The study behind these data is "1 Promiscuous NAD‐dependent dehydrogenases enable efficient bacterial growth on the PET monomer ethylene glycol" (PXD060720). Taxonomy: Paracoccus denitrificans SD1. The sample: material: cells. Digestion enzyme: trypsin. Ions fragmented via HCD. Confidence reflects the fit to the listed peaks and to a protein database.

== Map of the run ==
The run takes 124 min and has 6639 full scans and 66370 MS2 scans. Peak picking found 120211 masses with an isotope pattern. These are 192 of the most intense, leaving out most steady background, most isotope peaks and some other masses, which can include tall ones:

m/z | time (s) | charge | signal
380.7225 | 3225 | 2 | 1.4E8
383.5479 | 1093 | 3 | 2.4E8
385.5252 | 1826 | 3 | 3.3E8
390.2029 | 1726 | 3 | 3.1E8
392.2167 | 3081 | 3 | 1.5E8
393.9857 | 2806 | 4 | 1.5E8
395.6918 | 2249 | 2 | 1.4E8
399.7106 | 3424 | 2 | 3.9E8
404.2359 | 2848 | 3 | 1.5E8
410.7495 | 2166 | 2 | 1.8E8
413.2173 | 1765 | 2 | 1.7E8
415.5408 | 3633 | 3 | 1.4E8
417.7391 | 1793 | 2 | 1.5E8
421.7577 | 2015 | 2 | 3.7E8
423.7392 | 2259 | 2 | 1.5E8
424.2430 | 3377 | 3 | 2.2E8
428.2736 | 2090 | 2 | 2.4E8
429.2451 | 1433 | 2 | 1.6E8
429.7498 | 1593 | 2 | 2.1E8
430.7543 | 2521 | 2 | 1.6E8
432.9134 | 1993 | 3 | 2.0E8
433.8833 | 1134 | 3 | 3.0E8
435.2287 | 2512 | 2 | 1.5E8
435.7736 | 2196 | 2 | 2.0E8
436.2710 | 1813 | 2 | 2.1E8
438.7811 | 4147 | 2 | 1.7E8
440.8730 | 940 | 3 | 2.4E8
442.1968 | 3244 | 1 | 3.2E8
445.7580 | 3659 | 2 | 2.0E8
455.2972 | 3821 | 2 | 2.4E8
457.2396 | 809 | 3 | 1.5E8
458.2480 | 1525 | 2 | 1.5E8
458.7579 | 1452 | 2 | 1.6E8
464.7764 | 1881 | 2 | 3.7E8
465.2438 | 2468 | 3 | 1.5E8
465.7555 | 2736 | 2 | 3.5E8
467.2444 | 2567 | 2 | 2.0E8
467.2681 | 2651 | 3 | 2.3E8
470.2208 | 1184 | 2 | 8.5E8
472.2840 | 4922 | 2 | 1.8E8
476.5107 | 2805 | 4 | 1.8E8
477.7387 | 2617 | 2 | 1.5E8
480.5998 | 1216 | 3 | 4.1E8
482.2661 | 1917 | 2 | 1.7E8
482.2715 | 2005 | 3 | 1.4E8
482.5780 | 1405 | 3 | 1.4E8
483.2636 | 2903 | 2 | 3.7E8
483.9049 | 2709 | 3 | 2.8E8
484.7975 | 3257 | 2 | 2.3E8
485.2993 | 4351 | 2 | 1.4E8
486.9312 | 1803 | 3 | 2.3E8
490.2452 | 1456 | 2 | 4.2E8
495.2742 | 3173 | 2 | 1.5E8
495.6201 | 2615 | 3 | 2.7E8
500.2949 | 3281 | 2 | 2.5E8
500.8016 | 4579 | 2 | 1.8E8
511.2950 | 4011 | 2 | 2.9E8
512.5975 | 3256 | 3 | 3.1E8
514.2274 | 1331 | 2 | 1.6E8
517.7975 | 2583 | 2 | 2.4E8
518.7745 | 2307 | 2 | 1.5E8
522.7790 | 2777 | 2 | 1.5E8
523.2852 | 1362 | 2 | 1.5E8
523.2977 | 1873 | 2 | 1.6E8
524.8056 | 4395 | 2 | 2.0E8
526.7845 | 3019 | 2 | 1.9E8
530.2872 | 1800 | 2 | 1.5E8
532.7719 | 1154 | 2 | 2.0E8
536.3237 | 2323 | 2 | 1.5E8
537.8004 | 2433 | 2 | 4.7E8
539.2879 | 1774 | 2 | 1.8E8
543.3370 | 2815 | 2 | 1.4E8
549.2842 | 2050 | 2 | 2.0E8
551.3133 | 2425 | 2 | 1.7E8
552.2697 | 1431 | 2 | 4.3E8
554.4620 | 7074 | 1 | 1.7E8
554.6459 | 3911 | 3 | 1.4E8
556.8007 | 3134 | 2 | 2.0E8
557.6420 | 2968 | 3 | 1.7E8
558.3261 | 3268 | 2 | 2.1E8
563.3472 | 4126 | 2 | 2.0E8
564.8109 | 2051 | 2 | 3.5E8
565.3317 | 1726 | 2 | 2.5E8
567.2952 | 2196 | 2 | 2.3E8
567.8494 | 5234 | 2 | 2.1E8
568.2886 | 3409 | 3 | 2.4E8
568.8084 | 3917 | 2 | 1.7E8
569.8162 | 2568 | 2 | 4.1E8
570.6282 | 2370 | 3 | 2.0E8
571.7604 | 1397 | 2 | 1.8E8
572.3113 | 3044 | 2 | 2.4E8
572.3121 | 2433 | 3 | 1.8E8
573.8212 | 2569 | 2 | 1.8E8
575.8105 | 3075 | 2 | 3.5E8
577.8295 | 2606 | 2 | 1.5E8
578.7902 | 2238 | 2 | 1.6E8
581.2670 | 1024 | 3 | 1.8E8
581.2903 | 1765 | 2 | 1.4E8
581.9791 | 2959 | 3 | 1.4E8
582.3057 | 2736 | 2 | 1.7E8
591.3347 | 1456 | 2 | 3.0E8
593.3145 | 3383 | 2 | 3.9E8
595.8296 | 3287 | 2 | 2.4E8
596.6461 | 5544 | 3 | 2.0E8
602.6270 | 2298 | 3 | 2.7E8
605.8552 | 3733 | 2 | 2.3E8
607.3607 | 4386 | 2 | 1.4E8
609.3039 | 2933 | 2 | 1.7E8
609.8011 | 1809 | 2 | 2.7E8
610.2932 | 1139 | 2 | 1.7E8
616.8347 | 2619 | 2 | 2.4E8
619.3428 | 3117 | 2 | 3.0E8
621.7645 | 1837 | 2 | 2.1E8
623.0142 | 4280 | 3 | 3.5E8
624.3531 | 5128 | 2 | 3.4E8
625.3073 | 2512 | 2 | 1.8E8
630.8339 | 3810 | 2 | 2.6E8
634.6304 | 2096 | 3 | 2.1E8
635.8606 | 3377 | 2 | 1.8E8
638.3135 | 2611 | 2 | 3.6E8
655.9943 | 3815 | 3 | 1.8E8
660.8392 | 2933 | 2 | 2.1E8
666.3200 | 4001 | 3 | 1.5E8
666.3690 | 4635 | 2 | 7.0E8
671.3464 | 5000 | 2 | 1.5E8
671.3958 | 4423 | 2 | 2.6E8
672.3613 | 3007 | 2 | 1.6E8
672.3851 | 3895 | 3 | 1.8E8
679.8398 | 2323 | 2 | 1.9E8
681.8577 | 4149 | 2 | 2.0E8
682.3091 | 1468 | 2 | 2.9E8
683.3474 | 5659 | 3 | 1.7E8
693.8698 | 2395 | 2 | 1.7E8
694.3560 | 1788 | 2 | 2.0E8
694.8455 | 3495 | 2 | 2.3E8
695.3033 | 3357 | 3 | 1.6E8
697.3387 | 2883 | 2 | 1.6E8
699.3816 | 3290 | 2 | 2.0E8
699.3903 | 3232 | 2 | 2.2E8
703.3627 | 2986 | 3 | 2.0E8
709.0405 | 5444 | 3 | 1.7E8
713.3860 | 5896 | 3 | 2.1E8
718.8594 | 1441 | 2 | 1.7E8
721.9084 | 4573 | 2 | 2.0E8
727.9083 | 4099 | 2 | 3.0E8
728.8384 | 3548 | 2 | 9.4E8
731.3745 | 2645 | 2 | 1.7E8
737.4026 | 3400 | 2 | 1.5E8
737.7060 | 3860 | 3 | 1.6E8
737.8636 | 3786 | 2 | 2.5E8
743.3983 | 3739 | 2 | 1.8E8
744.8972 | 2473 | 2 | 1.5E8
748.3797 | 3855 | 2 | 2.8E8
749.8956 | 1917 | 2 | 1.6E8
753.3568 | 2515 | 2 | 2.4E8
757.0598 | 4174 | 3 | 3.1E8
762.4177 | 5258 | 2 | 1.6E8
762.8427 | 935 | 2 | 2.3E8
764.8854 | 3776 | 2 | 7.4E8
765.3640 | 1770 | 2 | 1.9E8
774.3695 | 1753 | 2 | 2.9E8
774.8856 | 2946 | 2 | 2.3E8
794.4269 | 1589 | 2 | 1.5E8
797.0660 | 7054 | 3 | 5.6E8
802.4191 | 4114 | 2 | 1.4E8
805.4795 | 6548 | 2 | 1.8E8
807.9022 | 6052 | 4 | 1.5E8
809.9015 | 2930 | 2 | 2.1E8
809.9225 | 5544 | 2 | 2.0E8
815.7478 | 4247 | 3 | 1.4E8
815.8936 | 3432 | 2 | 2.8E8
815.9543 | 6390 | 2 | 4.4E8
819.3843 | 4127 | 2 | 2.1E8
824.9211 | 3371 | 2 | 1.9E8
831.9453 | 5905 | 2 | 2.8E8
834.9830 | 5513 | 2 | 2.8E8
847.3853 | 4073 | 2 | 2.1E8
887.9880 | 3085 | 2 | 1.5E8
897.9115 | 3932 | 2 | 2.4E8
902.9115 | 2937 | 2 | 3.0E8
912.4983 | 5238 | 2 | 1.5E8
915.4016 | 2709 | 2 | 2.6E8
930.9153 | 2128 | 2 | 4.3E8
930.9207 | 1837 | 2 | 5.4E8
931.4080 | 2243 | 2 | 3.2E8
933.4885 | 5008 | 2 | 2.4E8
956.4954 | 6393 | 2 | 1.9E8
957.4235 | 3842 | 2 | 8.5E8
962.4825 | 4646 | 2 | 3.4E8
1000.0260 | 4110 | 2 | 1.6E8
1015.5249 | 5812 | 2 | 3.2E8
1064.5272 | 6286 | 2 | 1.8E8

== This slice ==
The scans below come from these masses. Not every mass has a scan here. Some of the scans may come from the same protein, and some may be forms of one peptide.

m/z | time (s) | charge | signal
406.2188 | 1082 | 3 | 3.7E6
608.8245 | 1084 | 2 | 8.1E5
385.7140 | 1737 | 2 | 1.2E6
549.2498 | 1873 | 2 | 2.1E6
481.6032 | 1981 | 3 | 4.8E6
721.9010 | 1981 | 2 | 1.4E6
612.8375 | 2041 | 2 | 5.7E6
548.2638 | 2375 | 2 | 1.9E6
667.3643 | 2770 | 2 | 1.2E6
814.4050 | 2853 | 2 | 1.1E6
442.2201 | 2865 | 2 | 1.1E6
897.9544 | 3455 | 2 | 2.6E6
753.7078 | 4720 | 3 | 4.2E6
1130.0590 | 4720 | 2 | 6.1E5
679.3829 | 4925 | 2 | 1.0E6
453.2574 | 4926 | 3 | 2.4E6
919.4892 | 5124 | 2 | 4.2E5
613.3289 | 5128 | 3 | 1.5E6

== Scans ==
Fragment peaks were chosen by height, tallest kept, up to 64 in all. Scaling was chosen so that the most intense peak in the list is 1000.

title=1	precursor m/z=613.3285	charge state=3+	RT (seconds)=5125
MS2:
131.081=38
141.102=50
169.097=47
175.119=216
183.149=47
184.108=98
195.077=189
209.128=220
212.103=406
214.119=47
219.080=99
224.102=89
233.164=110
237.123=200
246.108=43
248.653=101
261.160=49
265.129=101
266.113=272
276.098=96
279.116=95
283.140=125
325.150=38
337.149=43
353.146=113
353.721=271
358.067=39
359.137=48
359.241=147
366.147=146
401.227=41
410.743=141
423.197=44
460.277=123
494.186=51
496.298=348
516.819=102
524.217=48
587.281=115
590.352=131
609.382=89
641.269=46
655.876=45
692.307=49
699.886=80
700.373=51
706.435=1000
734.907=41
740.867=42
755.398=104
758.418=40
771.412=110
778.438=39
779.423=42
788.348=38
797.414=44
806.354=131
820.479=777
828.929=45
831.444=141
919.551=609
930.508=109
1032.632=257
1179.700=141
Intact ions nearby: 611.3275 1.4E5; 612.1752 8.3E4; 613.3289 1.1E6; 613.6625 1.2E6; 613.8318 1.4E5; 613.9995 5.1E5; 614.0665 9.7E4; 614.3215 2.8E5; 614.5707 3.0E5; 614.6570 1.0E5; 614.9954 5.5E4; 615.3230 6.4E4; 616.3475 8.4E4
Interpreted peaks:
* 706.435 = y6
* 820.479 = y7
* 919.551 = y8
* 212.103 = b2
* 496.298 = y4
* 266.113 = b3-NH3
* 353.721 = y6^2
* 1032.632 = y9
* 175.119 = y1
* 195.077 = b2-NH3
* 359.241 = y3
* 366.147 = int SMF
* 1179.700 = y10
* 410.743 = y7^2
* 590.352 = y10^2
* 806.354 = b8
* 283.140 = b3
* 460.277 = y8^2
* 353.146 = b4-NH3
* 233.164 = int FI-CO
* 516.819 = y9^2
* 248.653 = y4^2
* 265.129 = b3-H2O
* 219.080 = int SM
* 184.108 = a2
* 279.116 = int MF
* 609.382 = y5
* 141.102 = int PA-CO
* 261.160 = int FI
* 214.119 = int VN
* 169.097 = int PA
* 641.269 = b7-H2O
* 655.876 = y11^2
* 423.197 = b5-H2O
* 246.108 = int SAS
* 734.907 = y13^2
Top candidate: NPASASMFIVNPLHALR (99%)
From: Protease HtpX homolog (htpX, A1AZW2)

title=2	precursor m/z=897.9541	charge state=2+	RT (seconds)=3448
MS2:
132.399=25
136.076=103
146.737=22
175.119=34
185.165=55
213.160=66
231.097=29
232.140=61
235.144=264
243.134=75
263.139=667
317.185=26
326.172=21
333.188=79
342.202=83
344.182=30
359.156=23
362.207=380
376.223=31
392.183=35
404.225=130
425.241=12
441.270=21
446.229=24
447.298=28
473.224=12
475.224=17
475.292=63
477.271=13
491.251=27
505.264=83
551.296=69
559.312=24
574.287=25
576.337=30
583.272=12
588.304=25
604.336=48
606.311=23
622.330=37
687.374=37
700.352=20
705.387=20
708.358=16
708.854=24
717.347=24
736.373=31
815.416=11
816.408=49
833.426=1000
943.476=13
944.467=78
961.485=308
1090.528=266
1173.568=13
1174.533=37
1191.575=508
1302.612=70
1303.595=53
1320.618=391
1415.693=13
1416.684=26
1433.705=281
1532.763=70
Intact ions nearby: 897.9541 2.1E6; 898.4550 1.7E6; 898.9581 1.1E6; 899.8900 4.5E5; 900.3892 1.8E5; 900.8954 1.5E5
Interpreted peaks:
* 833.426 = y8
* 263.139 = b2
* 1191.575 = y11
* 1320.618 = y12
* 362.207 = b3
* 961.485 = y9
* 1433.705 = y13
* 1090.528 = y10
* 235.144 = a2
* 404.225 = y4
* 136.076 = imm Y
* 505.264 = int YVLE
* 342.202 = int VLE
* 333.188 = y3
* 944.467 = b8-H2O
* 243.134 = int LE
* 1302.612 = y12-H2O
* 1532.763 = y14
* 551.296 = y5
* 213.160 = int VL
* 475.292 = b4
* 232.140 = y2
* 185.165 = int VL-CO
* 1303.595 = y12-NH3
* 816.408 = b7-H2O
* 604.336 = b5
* 622.330 = y6
* 687.374 = b6-H2O
* 175.119 = y1
* 376.223 = int YVL
* 736.373 = y7
* 344.182 = int LET
* 576.337 = a5
* 231.097 = int ET
* 447.298 = a4
* 1416.684 = y13-NH3
* 359.156 = int TEQ
* 326.172 = int LET-H2O
* 705.387 = b6
* 943.476 = y9-H2O
* 1415.693 = y13-H2O
* 473.224 = int LETE
* 815.416 = y8-H2O
Top candidate: VYVLETEQPNAFATGR (99%)
From: Protease HtpX homolog (htpX, A1AZW2)

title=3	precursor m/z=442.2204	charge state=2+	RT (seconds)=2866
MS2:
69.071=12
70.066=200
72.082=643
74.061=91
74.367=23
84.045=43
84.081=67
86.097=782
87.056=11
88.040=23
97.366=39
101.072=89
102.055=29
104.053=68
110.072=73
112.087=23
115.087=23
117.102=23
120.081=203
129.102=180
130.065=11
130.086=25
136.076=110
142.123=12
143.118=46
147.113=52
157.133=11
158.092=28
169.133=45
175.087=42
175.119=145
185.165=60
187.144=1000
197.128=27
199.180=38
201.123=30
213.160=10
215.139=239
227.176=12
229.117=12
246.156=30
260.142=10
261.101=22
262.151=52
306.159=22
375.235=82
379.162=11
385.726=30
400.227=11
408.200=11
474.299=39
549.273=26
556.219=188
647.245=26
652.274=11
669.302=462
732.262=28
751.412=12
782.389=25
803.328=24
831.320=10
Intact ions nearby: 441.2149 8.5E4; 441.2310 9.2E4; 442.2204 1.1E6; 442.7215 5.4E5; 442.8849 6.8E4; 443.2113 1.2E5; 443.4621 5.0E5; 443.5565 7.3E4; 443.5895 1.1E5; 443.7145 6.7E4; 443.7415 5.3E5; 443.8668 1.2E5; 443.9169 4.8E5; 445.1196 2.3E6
Interpreted peaks:
* 187.144 = a2
* 86.097 = imm L/I
* 669.302 = y5
* 215.139 = b2
* 556.219 = y4
* 175.119 = y1
* 136.076 = imm Y
* 74.061 = a1
* 199.180 = int LL-CO
* 201.123 = int LD-CO
* 158.092 = y1-NH3
* 197.128 = b2-H2O
* 782.389 = y6
* 88.040 = imm D
* 112.087 = imm R-NH3
* 261.101 = y2-NH3
* 229.117 = int LD
* 227.176 = int LL
* 652.274 = y5-NH3
Top candidate: TLLDYCR (90%)
From: Regulatory protein, IclR (Pden_3248, A1B735)

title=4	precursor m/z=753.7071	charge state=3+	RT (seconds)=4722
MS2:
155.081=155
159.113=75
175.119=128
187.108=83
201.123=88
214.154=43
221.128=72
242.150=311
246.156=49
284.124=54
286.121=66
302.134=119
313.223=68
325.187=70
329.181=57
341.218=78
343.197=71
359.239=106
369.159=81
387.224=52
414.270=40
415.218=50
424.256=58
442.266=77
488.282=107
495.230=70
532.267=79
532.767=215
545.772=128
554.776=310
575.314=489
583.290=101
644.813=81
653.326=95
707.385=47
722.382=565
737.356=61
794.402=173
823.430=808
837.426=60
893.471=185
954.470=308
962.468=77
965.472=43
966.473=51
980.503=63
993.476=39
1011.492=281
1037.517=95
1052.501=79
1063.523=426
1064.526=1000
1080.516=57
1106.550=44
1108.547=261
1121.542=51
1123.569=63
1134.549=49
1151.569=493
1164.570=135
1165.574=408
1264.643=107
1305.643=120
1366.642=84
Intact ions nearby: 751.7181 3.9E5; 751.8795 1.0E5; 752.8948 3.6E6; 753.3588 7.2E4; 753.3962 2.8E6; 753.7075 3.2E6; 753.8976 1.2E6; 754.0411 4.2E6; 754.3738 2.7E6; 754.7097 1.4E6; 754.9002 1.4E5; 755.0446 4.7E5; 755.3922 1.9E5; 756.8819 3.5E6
Interpreted peaks:
* 823.430 = y7
* 722.382 = y6
* 1151.569 = b11
* 575.314 = y5
* 554.776 = y10^2
* 954.470 = y8
* 1011.492 = y9
* 1108.547 = y10
* 893.471 = b8
* 794.402 = b7
* 155.081 = int PG
* 175.119 = y1
* 545.772 = y10-H2O^2
* 1305.643 = b13
* 302.134 = b3
* 488.282 = y4
* 359.239 = y3
* 653.326 = b13^2
* 1037.517 = b10
* 1366.642 = y13
* 187.108 = b2
* 644.813 = b13-NH3^2
* 159.113 = a2
* 286.121 = int PGM
* 980.503 = b9
* 1123.569 = a11
* 1080.516 = y20^2
* 284.124 = b3-H2O
* 387.224 = a4
* 415.218 = b4
* 246.156 = y2
* 1134.549 = b11-NH3
* 993.476 = y9-H2O
Top candidate: VSDILEHVSGNPGMTFSELAR (99%)
From: Regulatory protein, IclR (Pden_3248, A1B735)
Another precursor seems to contribute: AGIVTPEMEFAAIR, 2+, precursor 752.89. Ions: b3 242.150, b4 341.218, b5 442.266, y7 837.426, y8 966.473, y9 1063.523, y10 1164.570

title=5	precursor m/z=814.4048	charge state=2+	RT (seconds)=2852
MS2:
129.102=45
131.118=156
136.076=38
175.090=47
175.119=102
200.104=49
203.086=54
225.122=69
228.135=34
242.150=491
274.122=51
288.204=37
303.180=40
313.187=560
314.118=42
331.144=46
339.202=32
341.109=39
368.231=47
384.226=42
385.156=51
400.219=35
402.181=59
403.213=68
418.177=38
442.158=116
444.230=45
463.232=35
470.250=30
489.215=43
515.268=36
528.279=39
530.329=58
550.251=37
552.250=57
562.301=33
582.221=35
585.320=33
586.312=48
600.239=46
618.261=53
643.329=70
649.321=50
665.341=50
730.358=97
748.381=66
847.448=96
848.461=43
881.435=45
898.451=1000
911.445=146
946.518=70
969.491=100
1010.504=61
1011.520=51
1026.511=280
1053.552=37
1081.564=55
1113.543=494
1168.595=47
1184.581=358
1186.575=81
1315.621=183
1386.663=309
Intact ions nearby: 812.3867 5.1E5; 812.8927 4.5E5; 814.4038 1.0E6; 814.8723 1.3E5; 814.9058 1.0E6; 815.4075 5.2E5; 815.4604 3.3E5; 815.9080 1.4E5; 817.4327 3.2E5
Interpreted peaks:
* 898.451 = b10
* 313.187 = b3
* 1113.543 = y12
* 242.150 = b2
* 1184.581 = y13
* 1386.663 = y15
* 1026.511 = y11
* 1315.621 = y14
* 175.119 = y1
* 969.491 = y10
* 730.358 = b8
* 643.329 = y6
* 225.122 = b2-NH3
* 402.181 = int QAMA
* 203.086 = int AM
* 274.122 = int AMA
* 200.104 = int QA
* 586.312 = y5
* 175.090 = int AM-CO
* 331.144 = int QAM
* 444.230 = b4
* 303.180 = y3
* 515.268 = b5
Top candidate: LQAMASGAPASGPWGAR (99%)
From: Protease HtpX homolog (htpX, A1AZW2)

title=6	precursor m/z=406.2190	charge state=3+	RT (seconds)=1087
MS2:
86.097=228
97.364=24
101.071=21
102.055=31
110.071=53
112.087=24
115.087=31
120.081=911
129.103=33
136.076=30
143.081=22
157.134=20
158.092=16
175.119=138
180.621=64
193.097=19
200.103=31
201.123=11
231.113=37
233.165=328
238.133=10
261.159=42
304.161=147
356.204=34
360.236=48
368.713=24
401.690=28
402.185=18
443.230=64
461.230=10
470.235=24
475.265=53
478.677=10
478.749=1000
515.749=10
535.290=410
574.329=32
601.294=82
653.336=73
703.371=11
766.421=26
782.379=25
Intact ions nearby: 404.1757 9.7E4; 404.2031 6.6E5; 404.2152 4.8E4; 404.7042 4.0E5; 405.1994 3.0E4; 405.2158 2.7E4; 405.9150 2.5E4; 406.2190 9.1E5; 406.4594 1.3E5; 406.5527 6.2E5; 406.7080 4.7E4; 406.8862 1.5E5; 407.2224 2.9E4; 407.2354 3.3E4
Interpreted peaks:
* 478.749 = y8^2
* 120.081 = imm F
* 535.290 = y9^2
* 233.165 = a2
* 86.097 = imm L/I
* 304.161 = y2
* 175.119 = y1
* 601.294 = y5
* 443.230 = y7^2
* 261.159 = b2
* 356.204 = int AQR
* 102.055 = imm E
* 200.103 = int AQ
* 470.235 = y8-NH3^2
* 112.087 = imm R-NH3
* 101.071 = imm Q
* 158.092 = y1-NH3
Top candidate: FLAQRPAEER (99%)
From: Regulatory protein, IclR (Pden_3248, A1B735)

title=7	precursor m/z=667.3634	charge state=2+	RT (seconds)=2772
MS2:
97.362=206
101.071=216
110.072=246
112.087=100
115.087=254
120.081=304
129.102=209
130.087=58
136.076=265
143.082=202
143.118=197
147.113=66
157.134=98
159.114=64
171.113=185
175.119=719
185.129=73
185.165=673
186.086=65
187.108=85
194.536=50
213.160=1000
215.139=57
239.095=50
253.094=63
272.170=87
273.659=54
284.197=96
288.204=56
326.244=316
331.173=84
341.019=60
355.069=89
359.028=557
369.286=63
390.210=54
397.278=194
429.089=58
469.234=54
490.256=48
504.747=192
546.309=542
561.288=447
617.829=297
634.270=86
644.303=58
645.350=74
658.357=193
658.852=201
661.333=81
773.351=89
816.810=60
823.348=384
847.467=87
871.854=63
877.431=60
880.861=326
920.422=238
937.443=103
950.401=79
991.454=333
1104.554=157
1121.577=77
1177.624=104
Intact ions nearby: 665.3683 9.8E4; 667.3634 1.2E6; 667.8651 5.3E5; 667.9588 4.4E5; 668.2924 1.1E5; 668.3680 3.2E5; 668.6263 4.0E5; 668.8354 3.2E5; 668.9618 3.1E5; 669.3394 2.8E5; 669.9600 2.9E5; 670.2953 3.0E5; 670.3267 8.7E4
Interpreted peaks:
* 213.160 = b2
* 175.119 = y1
* 185.165 = a2
* 546.309 = y4
* 561.288 = y9^2
* 991.454 = y8-NH3
* 326.244 = b3
* 120.081 = imm F
* 617.829 = y10^2
* 920.422 = y7-NH3
* 658.852 = parent-NH3^2
* 397.278 = b4
* 658.357 = parent-H2O^2
* 504.747 = y8^2
* 1104.554 = y9-NH3
* 937.443 = y7
* 112.087 = imm R-NH3
* 157.134 = int LA-CO
* 773.351 = y6-NH3
* 331.173 = y5^2
* 661.333 = y5
* 1121.577 = y9
* 185.129 = int LA
* 369.286 = a4
* 644.303 = y5-NH3
* 469.234 = y7^2
Top candidate: VLLAFEDTNRR (99%)
From: Regulatory protein, IclR (Pden_3248, A1B735)

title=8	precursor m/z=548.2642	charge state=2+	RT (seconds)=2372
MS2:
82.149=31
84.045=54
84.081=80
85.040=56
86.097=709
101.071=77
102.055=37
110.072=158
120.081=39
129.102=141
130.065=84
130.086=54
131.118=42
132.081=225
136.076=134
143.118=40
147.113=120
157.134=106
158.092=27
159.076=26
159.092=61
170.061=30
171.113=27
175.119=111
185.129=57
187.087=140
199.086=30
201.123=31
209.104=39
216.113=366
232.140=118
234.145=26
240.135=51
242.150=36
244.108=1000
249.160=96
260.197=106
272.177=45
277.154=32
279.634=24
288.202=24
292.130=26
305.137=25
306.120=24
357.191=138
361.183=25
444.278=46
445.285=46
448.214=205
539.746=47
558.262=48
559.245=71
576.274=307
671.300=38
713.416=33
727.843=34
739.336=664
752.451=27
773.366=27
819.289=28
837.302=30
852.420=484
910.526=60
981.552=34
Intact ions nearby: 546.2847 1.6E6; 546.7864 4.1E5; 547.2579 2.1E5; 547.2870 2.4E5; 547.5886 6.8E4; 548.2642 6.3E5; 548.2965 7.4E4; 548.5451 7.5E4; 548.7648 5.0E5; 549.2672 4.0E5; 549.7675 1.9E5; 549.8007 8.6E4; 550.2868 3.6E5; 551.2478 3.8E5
Interpreted peaks:
* 244.108 = b2
* 86.097 = imm L/I
* 739.336 = y6
* 852.420 = y7
* 216.113 = a2
* 576.274 = y5
* 448.214 = y4
* 357.191 = b3
* 136.076 = imm Y
* 232.140 = y2
* 175.119 = y1
* 249.160 = int LY-CO
* 101.071 = imm Q
* 559.245 = y5-NH3
* 159.092 = imm W
* 84.045 = imm E-H2O
* 558.262 = y5-H2O
* 539.746 = parent-NH3^2
* 102.055 = imm E
* 277.154 = int LY
* 158.092 = y1-NH3
* 292.130 = int YQ
* 361.183 = y3
* 279.634 = y5-H2O^2
Top candidate: GWLYQSEGR (99%)
From: Regulatory protein, IclR (Pden_3248, A1B735)

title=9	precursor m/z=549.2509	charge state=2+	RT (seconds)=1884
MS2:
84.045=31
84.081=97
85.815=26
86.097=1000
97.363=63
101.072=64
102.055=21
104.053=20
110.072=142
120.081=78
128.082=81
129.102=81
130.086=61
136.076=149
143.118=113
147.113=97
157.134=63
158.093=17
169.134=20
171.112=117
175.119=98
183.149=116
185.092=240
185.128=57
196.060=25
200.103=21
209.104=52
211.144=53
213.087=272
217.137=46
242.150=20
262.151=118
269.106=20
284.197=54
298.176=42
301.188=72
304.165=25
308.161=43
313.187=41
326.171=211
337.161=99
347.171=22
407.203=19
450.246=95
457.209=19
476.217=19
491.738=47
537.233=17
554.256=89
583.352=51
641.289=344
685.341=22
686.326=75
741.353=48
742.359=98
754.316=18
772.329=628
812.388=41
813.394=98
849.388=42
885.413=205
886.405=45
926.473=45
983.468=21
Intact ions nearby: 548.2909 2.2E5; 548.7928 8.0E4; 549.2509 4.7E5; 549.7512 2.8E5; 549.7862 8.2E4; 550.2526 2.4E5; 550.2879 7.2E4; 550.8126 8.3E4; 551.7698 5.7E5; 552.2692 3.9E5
Interpreted peaks:
* 86.097 = imm L/I
* 772.329 = y6
* 641.289 = y5
* 213.087 = b2
* 185.092 = a2
* 326.171 = b3
* 885.413 = y7
* 136.076 = imm Y
* 262.151 = y2
* 183.149 = int PI-CO
* 175.119 = y1
* 554.256 = y4
* 211.144 = int PI
* 491.738 = y8^2
* 308.161 = b3-H2O
* 298.176 = a3
* 84.045 = imm E-H2O
* 102.055 = imm E
* 104.053 = imm M
* 457.209 = b4
* 754.316 = y6-H2O
* 537.233 = y4-NH3
* 158.093 = y1-NH3
Top candidate: DPIMSYESR (99%)
From: Regulatory protein, IclR (Pden_3248, A1B735)

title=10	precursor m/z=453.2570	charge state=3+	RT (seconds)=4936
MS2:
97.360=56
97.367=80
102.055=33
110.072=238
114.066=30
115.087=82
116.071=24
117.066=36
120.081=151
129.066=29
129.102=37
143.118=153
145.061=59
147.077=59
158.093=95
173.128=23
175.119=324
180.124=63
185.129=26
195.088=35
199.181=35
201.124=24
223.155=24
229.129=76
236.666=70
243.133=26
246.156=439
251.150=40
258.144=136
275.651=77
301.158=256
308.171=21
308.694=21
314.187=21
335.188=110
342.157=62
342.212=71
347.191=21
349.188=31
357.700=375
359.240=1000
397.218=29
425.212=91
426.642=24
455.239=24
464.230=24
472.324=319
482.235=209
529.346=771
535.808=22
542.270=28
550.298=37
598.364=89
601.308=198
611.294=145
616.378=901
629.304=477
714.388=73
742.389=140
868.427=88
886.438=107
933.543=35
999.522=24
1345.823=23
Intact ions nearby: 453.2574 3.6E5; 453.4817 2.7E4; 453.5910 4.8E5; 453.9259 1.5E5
Interpreted peaks:
* 359.240 = y3
* 616.378 = y6
* 529.346 = y5
* 629.304 = b6
* 246.156 = y2
* 175.119 = y1
* 472.324 = y4
* 110.072 = imm H
* 482.235 = b5
* 601.308 = a6
* 120.081 = imm F
* 611.294 = b6-H2O
* 742.389 = b7
* 258.144 = int ISG
* 886.438 = b9
* 158.093 = y1-NH3
* 425.212 = b4
* 598.364 = y6-H2O
* 868.427 = b9-H2O
* 229.129 = y2-NH3
* 342.212 = y3-NH3
* 236.666 = y4^2
* 180.124 = y3^2
* 342.157 = int HGF
* 145.061 = int SG
* 147.077 = a2
* 251.150 = int LH
* 117.066 = int SG-CO
* 195.088 = int HG
* 933.543 = y9
* 397.218 = a4
* 185.129 = int LA
* 999.522 = b10
* 455.239 = int LHGF
* 201.124 = int SL
* 223.155 = int LH-CO
* 173.128 = int SL-CO
* 535.808 = y10^2
* 308.171 = int LHG
* 308.694 = y6^2
Top candidate: SSLHGFISGLLAR (99%)
From: Regulatory protein, IclR (Pden_3248, A1B735)

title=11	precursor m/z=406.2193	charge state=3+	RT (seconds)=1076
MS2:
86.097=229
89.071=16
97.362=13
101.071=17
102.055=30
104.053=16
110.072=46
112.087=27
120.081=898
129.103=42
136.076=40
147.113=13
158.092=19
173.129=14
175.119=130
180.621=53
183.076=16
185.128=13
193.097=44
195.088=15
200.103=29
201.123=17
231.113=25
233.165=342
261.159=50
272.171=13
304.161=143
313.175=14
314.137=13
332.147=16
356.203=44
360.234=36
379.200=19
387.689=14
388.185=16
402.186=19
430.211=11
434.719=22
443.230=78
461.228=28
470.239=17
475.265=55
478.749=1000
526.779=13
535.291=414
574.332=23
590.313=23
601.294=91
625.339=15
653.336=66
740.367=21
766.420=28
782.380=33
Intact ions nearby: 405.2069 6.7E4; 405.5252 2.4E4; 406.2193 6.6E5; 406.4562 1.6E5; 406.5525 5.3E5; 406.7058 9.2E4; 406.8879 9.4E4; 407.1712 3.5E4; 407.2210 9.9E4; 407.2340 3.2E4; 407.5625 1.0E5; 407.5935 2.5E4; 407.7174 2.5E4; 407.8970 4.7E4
Same precursor as scan 6 and at about the same time. The peaks in common include that scan's b2, y1, y2, y5, y7^2, y8^2 and y9^2.
Interpreted peaks:
* 478.749 = y8^2
* 120.081 = imm F
* 535.291 = y9^2
* 233.165 = a2
* 86.097 = imm L/I
* 304.161 = y2
* 175.119 = y1
* 601.294 = y5
* 443.230 = y7^2
* 261.159 = b2
* 356.203 = int AQR
* 102.055 = imm E
* 200.103 = int AQ
* 112.087 = imm R-NH3
* 434.719 = y7-NH3^2
* 740.367 = y6-NH3
* 158.092 = y1-NH3
* 379.200 = y6^2
* 101.071 = imm Q
* 470.239 = y8-NH3^2
* 185.128 = int LA
* 526.779 = y9-NH3^2
Top candidate: FLAQRPAEER (99%)
From: Regulatory protein, IclR (Pden_3248, A1B735)

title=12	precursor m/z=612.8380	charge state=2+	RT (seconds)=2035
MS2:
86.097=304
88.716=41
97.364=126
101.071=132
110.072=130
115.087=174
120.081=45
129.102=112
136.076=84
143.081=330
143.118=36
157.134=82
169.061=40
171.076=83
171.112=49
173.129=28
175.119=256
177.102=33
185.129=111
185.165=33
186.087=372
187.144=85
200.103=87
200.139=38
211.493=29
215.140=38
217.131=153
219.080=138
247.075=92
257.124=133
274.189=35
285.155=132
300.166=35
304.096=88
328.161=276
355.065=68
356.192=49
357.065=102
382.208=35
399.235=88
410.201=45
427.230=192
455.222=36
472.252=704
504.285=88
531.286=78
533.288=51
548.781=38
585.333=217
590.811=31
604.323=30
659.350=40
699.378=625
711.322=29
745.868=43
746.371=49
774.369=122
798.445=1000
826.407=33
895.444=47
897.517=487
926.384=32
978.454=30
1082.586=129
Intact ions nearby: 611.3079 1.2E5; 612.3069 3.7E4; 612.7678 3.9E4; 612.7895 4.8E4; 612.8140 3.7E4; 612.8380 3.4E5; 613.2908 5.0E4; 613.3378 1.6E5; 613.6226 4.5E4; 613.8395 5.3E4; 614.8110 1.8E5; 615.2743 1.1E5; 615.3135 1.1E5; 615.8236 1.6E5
Interpreted peaks:
* 798.445 = y7
* 472.252 = y4
* 699.378 = y6
* 897.517 = y8
* 186.087 = int GQ
* 143.081 = b2
* 86.097 = imm L/I
* 328.161 = b4
* 175.119 = y1
* 585.333 = y5
* 427.230 = b5
* 115.087 = a2
* 257.124 = int AGQ
* 285.155 = int GQV
* 101.071 = imm Q
* 1082.586 = y10
* 504.285 = y9-H2O^2
* 399.235 = a5
* 200.103 = b3
* 533.288 = y10-NH3^2
* 356.192 = int AGQV
* 410.201 = b5-NH3
* 455.222 = y4-NH3
* 300.166 = a4
* 604.323 = parent-NH3^2
Top candidate: AAGQVVNIPAER (99%)
From: Protease HtpX homolog (htpX, A1AZW2)

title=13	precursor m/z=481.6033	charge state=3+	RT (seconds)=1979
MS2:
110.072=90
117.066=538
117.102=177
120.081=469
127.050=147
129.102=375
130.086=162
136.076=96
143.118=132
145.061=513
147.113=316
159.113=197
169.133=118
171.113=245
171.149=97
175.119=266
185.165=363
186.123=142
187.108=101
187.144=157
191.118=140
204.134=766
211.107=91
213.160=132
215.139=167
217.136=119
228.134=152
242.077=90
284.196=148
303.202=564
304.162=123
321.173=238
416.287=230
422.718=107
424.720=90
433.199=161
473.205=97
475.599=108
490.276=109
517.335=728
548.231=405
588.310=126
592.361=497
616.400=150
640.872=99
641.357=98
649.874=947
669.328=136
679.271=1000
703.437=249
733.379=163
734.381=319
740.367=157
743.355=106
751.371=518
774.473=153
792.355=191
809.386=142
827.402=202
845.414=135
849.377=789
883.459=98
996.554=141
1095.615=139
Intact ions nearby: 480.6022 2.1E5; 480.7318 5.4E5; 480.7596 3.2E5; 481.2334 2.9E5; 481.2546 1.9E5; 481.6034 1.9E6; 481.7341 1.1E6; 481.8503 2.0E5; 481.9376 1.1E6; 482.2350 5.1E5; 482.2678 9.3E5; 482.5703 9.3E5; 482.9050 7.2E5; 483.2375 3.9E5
Interpreted peaks:
* 649.874 = y13^2
* 204.134 = y2
* 517.335 = y5
* 303.202 = y3
* 117.066 = a2
* 145.061 = b2
* 592.361 = y12^2
* 129.102 = y1-H2O
* 185.165 = int LV-CO
* 147.113 = y1
* 703.437 = y7
* 171.113 = int VA
* 416.287 = y4
* 827.402 = b9
* 215.139 = int TL
* 130.086 = y1-NH3
* 740.367 = b8
* 187.144 = int TL-CO
* 774.473 = y8
* 616.400 = y6
* 127.050 = b2-H2O
* 186.123 = y2-H2O
* 809.386 = b9-H2O
* 669.328 = b7
* 143.118 = int VA-CO
* 213.160 = int LV
* 475.599 = parent-H2O^3
* 187.108 = y2-NH3
* 640.872 = y13-H2O^2
* 641.357 = y13-NH3^2
* 473.205 = b5
* 242.077 = b3-H2O
Top candidate: GSDGRPVASVTLVGK (99%)
From: Regulatory protein, IclR (Pden_3248, A1B735)

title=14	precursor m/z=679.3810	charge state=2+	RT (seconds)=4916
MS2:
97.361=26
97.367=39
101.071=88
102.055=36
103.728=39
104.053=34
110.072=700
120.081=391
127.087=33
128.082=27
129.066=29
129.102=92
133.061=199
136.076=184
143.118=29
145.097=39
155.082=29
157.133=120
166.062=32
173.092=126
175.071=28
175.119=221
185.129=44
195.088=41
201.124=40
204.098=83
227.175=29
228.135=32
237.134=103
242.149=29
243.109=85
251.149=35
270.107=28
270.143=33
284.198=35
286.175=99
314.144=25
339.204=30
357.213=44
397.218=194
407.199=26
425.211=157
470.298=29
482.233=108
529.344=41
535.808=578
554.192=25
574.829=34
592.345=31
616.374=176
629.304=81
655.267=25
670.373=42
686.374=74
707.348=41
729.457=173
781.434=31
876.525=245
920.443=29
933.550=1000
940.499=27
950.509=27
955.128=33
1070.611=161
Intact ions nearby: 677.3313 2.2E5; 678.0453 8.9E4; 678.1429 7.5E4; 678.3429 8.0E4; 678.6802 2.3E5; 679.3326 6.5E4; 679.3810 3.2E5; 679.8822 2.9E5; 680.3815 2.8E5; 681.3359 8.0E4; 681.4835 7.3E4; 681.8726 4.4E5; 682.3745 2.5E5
The same neutral mass as scan 10, in a different charge state and at about the same time. Recurring here: scan 10's b4, b5, b6, y1, y5, y6, y9 and y10^2.
Interpreted peaks:
* 933.550 = y9
* 110.072 = imm H
* 535.808 = y10^2
* 120.081 = imm F
* 876.525 = y8
* 175.119 = y1
* 397.218 = a4
* 616.374 = y6
* 729.457 = y7
* 1070.611 = y10
* 425.211 = b4
* 157.133 = int LA-CO
* 482.233 = b5
* 629.304 = b6
* 185.129 = int LA
* 670.373 = parent-H2O^2
* 195.088 = int HG
* 529.344 = y5
* 201.124 = int SL
* 251.149 = int LH
* 284.198 = int GLL
* 270.143 = b3-H2O
* 592.345 = y11^2
* 227.175 = int LL
* 175.071 = b2
* 407.199 = b4-H2O
Top candidate: SSLHGFISGLLAR (99%)
From: Regulatory protein, IclR (Pden_3248, A1B735)

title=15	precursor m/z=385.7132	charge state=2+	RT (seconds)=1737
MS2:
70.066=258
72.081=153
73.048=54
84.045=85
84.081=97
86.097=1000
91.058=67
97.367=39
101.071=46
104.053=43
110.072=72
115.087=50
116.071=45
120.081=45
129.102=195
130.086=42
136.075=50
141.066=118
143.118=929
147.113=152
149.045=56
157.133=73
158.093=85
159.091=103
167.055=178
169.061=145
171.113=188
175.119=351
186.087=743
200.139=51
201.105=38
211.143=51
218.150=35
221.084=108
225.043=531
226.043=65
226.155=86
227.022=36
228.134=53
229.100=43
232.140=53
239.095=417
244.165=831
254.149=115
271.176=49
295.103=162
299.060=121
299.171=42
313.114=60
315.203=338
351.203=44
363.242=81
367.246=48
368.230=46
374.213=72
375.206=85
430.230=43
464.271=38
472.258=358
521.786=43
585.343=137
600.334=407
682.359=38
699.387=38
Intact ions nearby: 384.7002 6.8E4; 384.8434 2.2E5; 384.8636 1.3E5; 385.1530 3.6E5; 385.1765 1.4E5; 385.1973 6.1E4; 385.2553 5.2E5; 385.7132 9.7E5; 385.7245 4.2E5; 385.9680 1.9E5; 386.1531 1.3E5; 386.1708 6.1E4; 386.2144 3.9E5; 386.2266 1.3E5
Interpreted peaks:
* 86.097 = imm L/I
* 244.165 = y2
* 186.087 = b2
* 472.258 = y4
* 70.066 = imm P
* 129.102 = y1-H2O
* 147.113 = y1
* 169.061 = b2-NH3
* 585.343 = y5
* 84.081 = imm K-NH3
* 226.155 = y2-H2O
* 158.093 = a2
* 375.206 = y3
* 271.176 = a3
* 104.053 = imm M
* 130.086 = y1-NH3
* 299.171 = b3
* 699.387 = y6
* 682.359 = y6-NH3
Top candidate: ANLPMPK (99%)
From: Protease HtpX homolog (htpX, A1AZW2)
Another precursor seems to contribute: GLGLDPAK, 2+, precursor 385.72. Ions: b2 171.113, y2 218.150, b3 228.134, y3 315.203, y4 430.230, y6 600.334

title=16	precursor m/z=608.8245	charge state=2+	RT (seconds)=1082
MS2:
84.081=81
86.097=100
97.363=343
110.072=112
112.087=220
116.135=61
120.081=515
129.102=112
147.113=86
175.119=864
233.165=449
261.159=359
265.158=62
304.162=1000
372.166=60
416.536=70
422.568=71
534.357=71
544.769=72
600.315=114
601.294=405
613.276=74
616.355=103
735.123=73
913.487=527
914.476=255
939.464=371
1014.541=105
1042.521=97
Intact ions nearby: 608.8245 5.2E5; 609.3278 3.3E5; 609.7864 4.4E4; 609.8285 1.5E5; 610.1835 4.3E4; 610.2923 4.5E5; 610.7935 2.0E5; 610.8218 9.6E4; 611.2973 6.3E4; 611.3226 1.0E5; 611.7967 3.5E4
Same neutral mass as scan 6, in a different charge state and at about the same time. Recurring here: scan 6's b2, y1, y2 and y5.
Interpreted peaks:
* 304.162 = y2
* 175.119 = y1
* 913.487 = b8
* 120.081 = imm F
* 233.165 = a2
* 601.294 = y5
* 939.464 = y8-NH3
* 261.159 = b2
* 112.087 = imm R-NH3
* 600.315 = parent-NH3^2
* 1014.541 = a9
* 616.355 = b5
* 86.097 = imm L/I
* 1042.521 = b9
Top candidate: FLAQRPAEER (90%)
From: Regulatory protein, IclR (Pden_3248, A1B735)

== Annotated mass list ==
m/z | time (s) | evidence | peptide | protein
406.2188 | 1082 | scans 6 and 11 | FLAQRPAEER | Regulatory protein, IclR (A1B735)
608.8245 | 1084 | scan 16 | FLAQRPAEER | Regulatory protein, IclR (A1B735)
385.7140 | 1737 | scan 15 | ANLPMPK | htpX
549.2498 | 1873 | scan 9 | DPIMSYESR | Regulatory protein, IclR (A1B735)
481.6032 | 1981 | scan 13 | GSDGRPVASVTLVGK | Regulatory protein, IclR (A1B735)
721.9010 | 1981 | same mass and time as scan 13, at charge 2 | GSDGRPVASVTLVGK | Regulatory protein, IclR (A1B735)
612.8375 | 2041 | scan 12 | AAGQVVNIPAER | htpX
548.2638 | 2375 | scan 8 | GWLYQSEGR | Regulatory protein, IclR (A1B735)
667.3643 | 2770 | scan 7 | VLLAFEDTNRR | Regulatory protein, IclR (A1B735)
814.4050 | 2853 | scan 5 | LQAMASGAPASGPWGAR | htpX
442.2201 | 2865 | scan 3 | TLLDYCR | Regulatory protein, IclR (A1B735)
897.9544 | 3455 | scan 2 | VYVLETEQPNAFATGR | htpX
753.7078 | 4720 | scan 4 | VSDILEHVSGNPGMTFSELAR | Regulatory protein, IclR (A1B735)
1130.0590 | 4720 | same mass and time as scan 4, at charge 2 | VSDILEHVSGNPGMTFSELAR | Regulatory protein, IclR (A1B735)
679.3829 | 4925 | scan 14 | SSLHGFISGLLAR | Regulatory protein, IclR (A1B735)
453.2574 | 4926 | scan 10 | SSLHGFISGLLAR | Regulatory protein, IclR (A1B735)
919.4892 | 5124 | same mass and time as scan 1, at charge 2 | NPASASMFIVNPLHALR | htpX
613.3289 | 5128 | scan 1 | NPASASMFIVNPLHALR | htpX

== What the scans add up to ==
- Scans 1, 2, 5, 12 and 15: 5 peptides of Protease HtpX homolog (htpX, A1AZW2). These scans cover residues 81-103, 230-258 and 276-292 of its 292 residues.
- Scans 3, 4, 6, 7, 8, 9, 10, 11, 13, 14 and 16: 8 peptides of Regulatory protein, IclR (Pden_3248, A1B735). These scans cover residues 27-47, 54-75, 132-140, 155-165, 168-177, 214-228 and 242-248 of its 255 residues.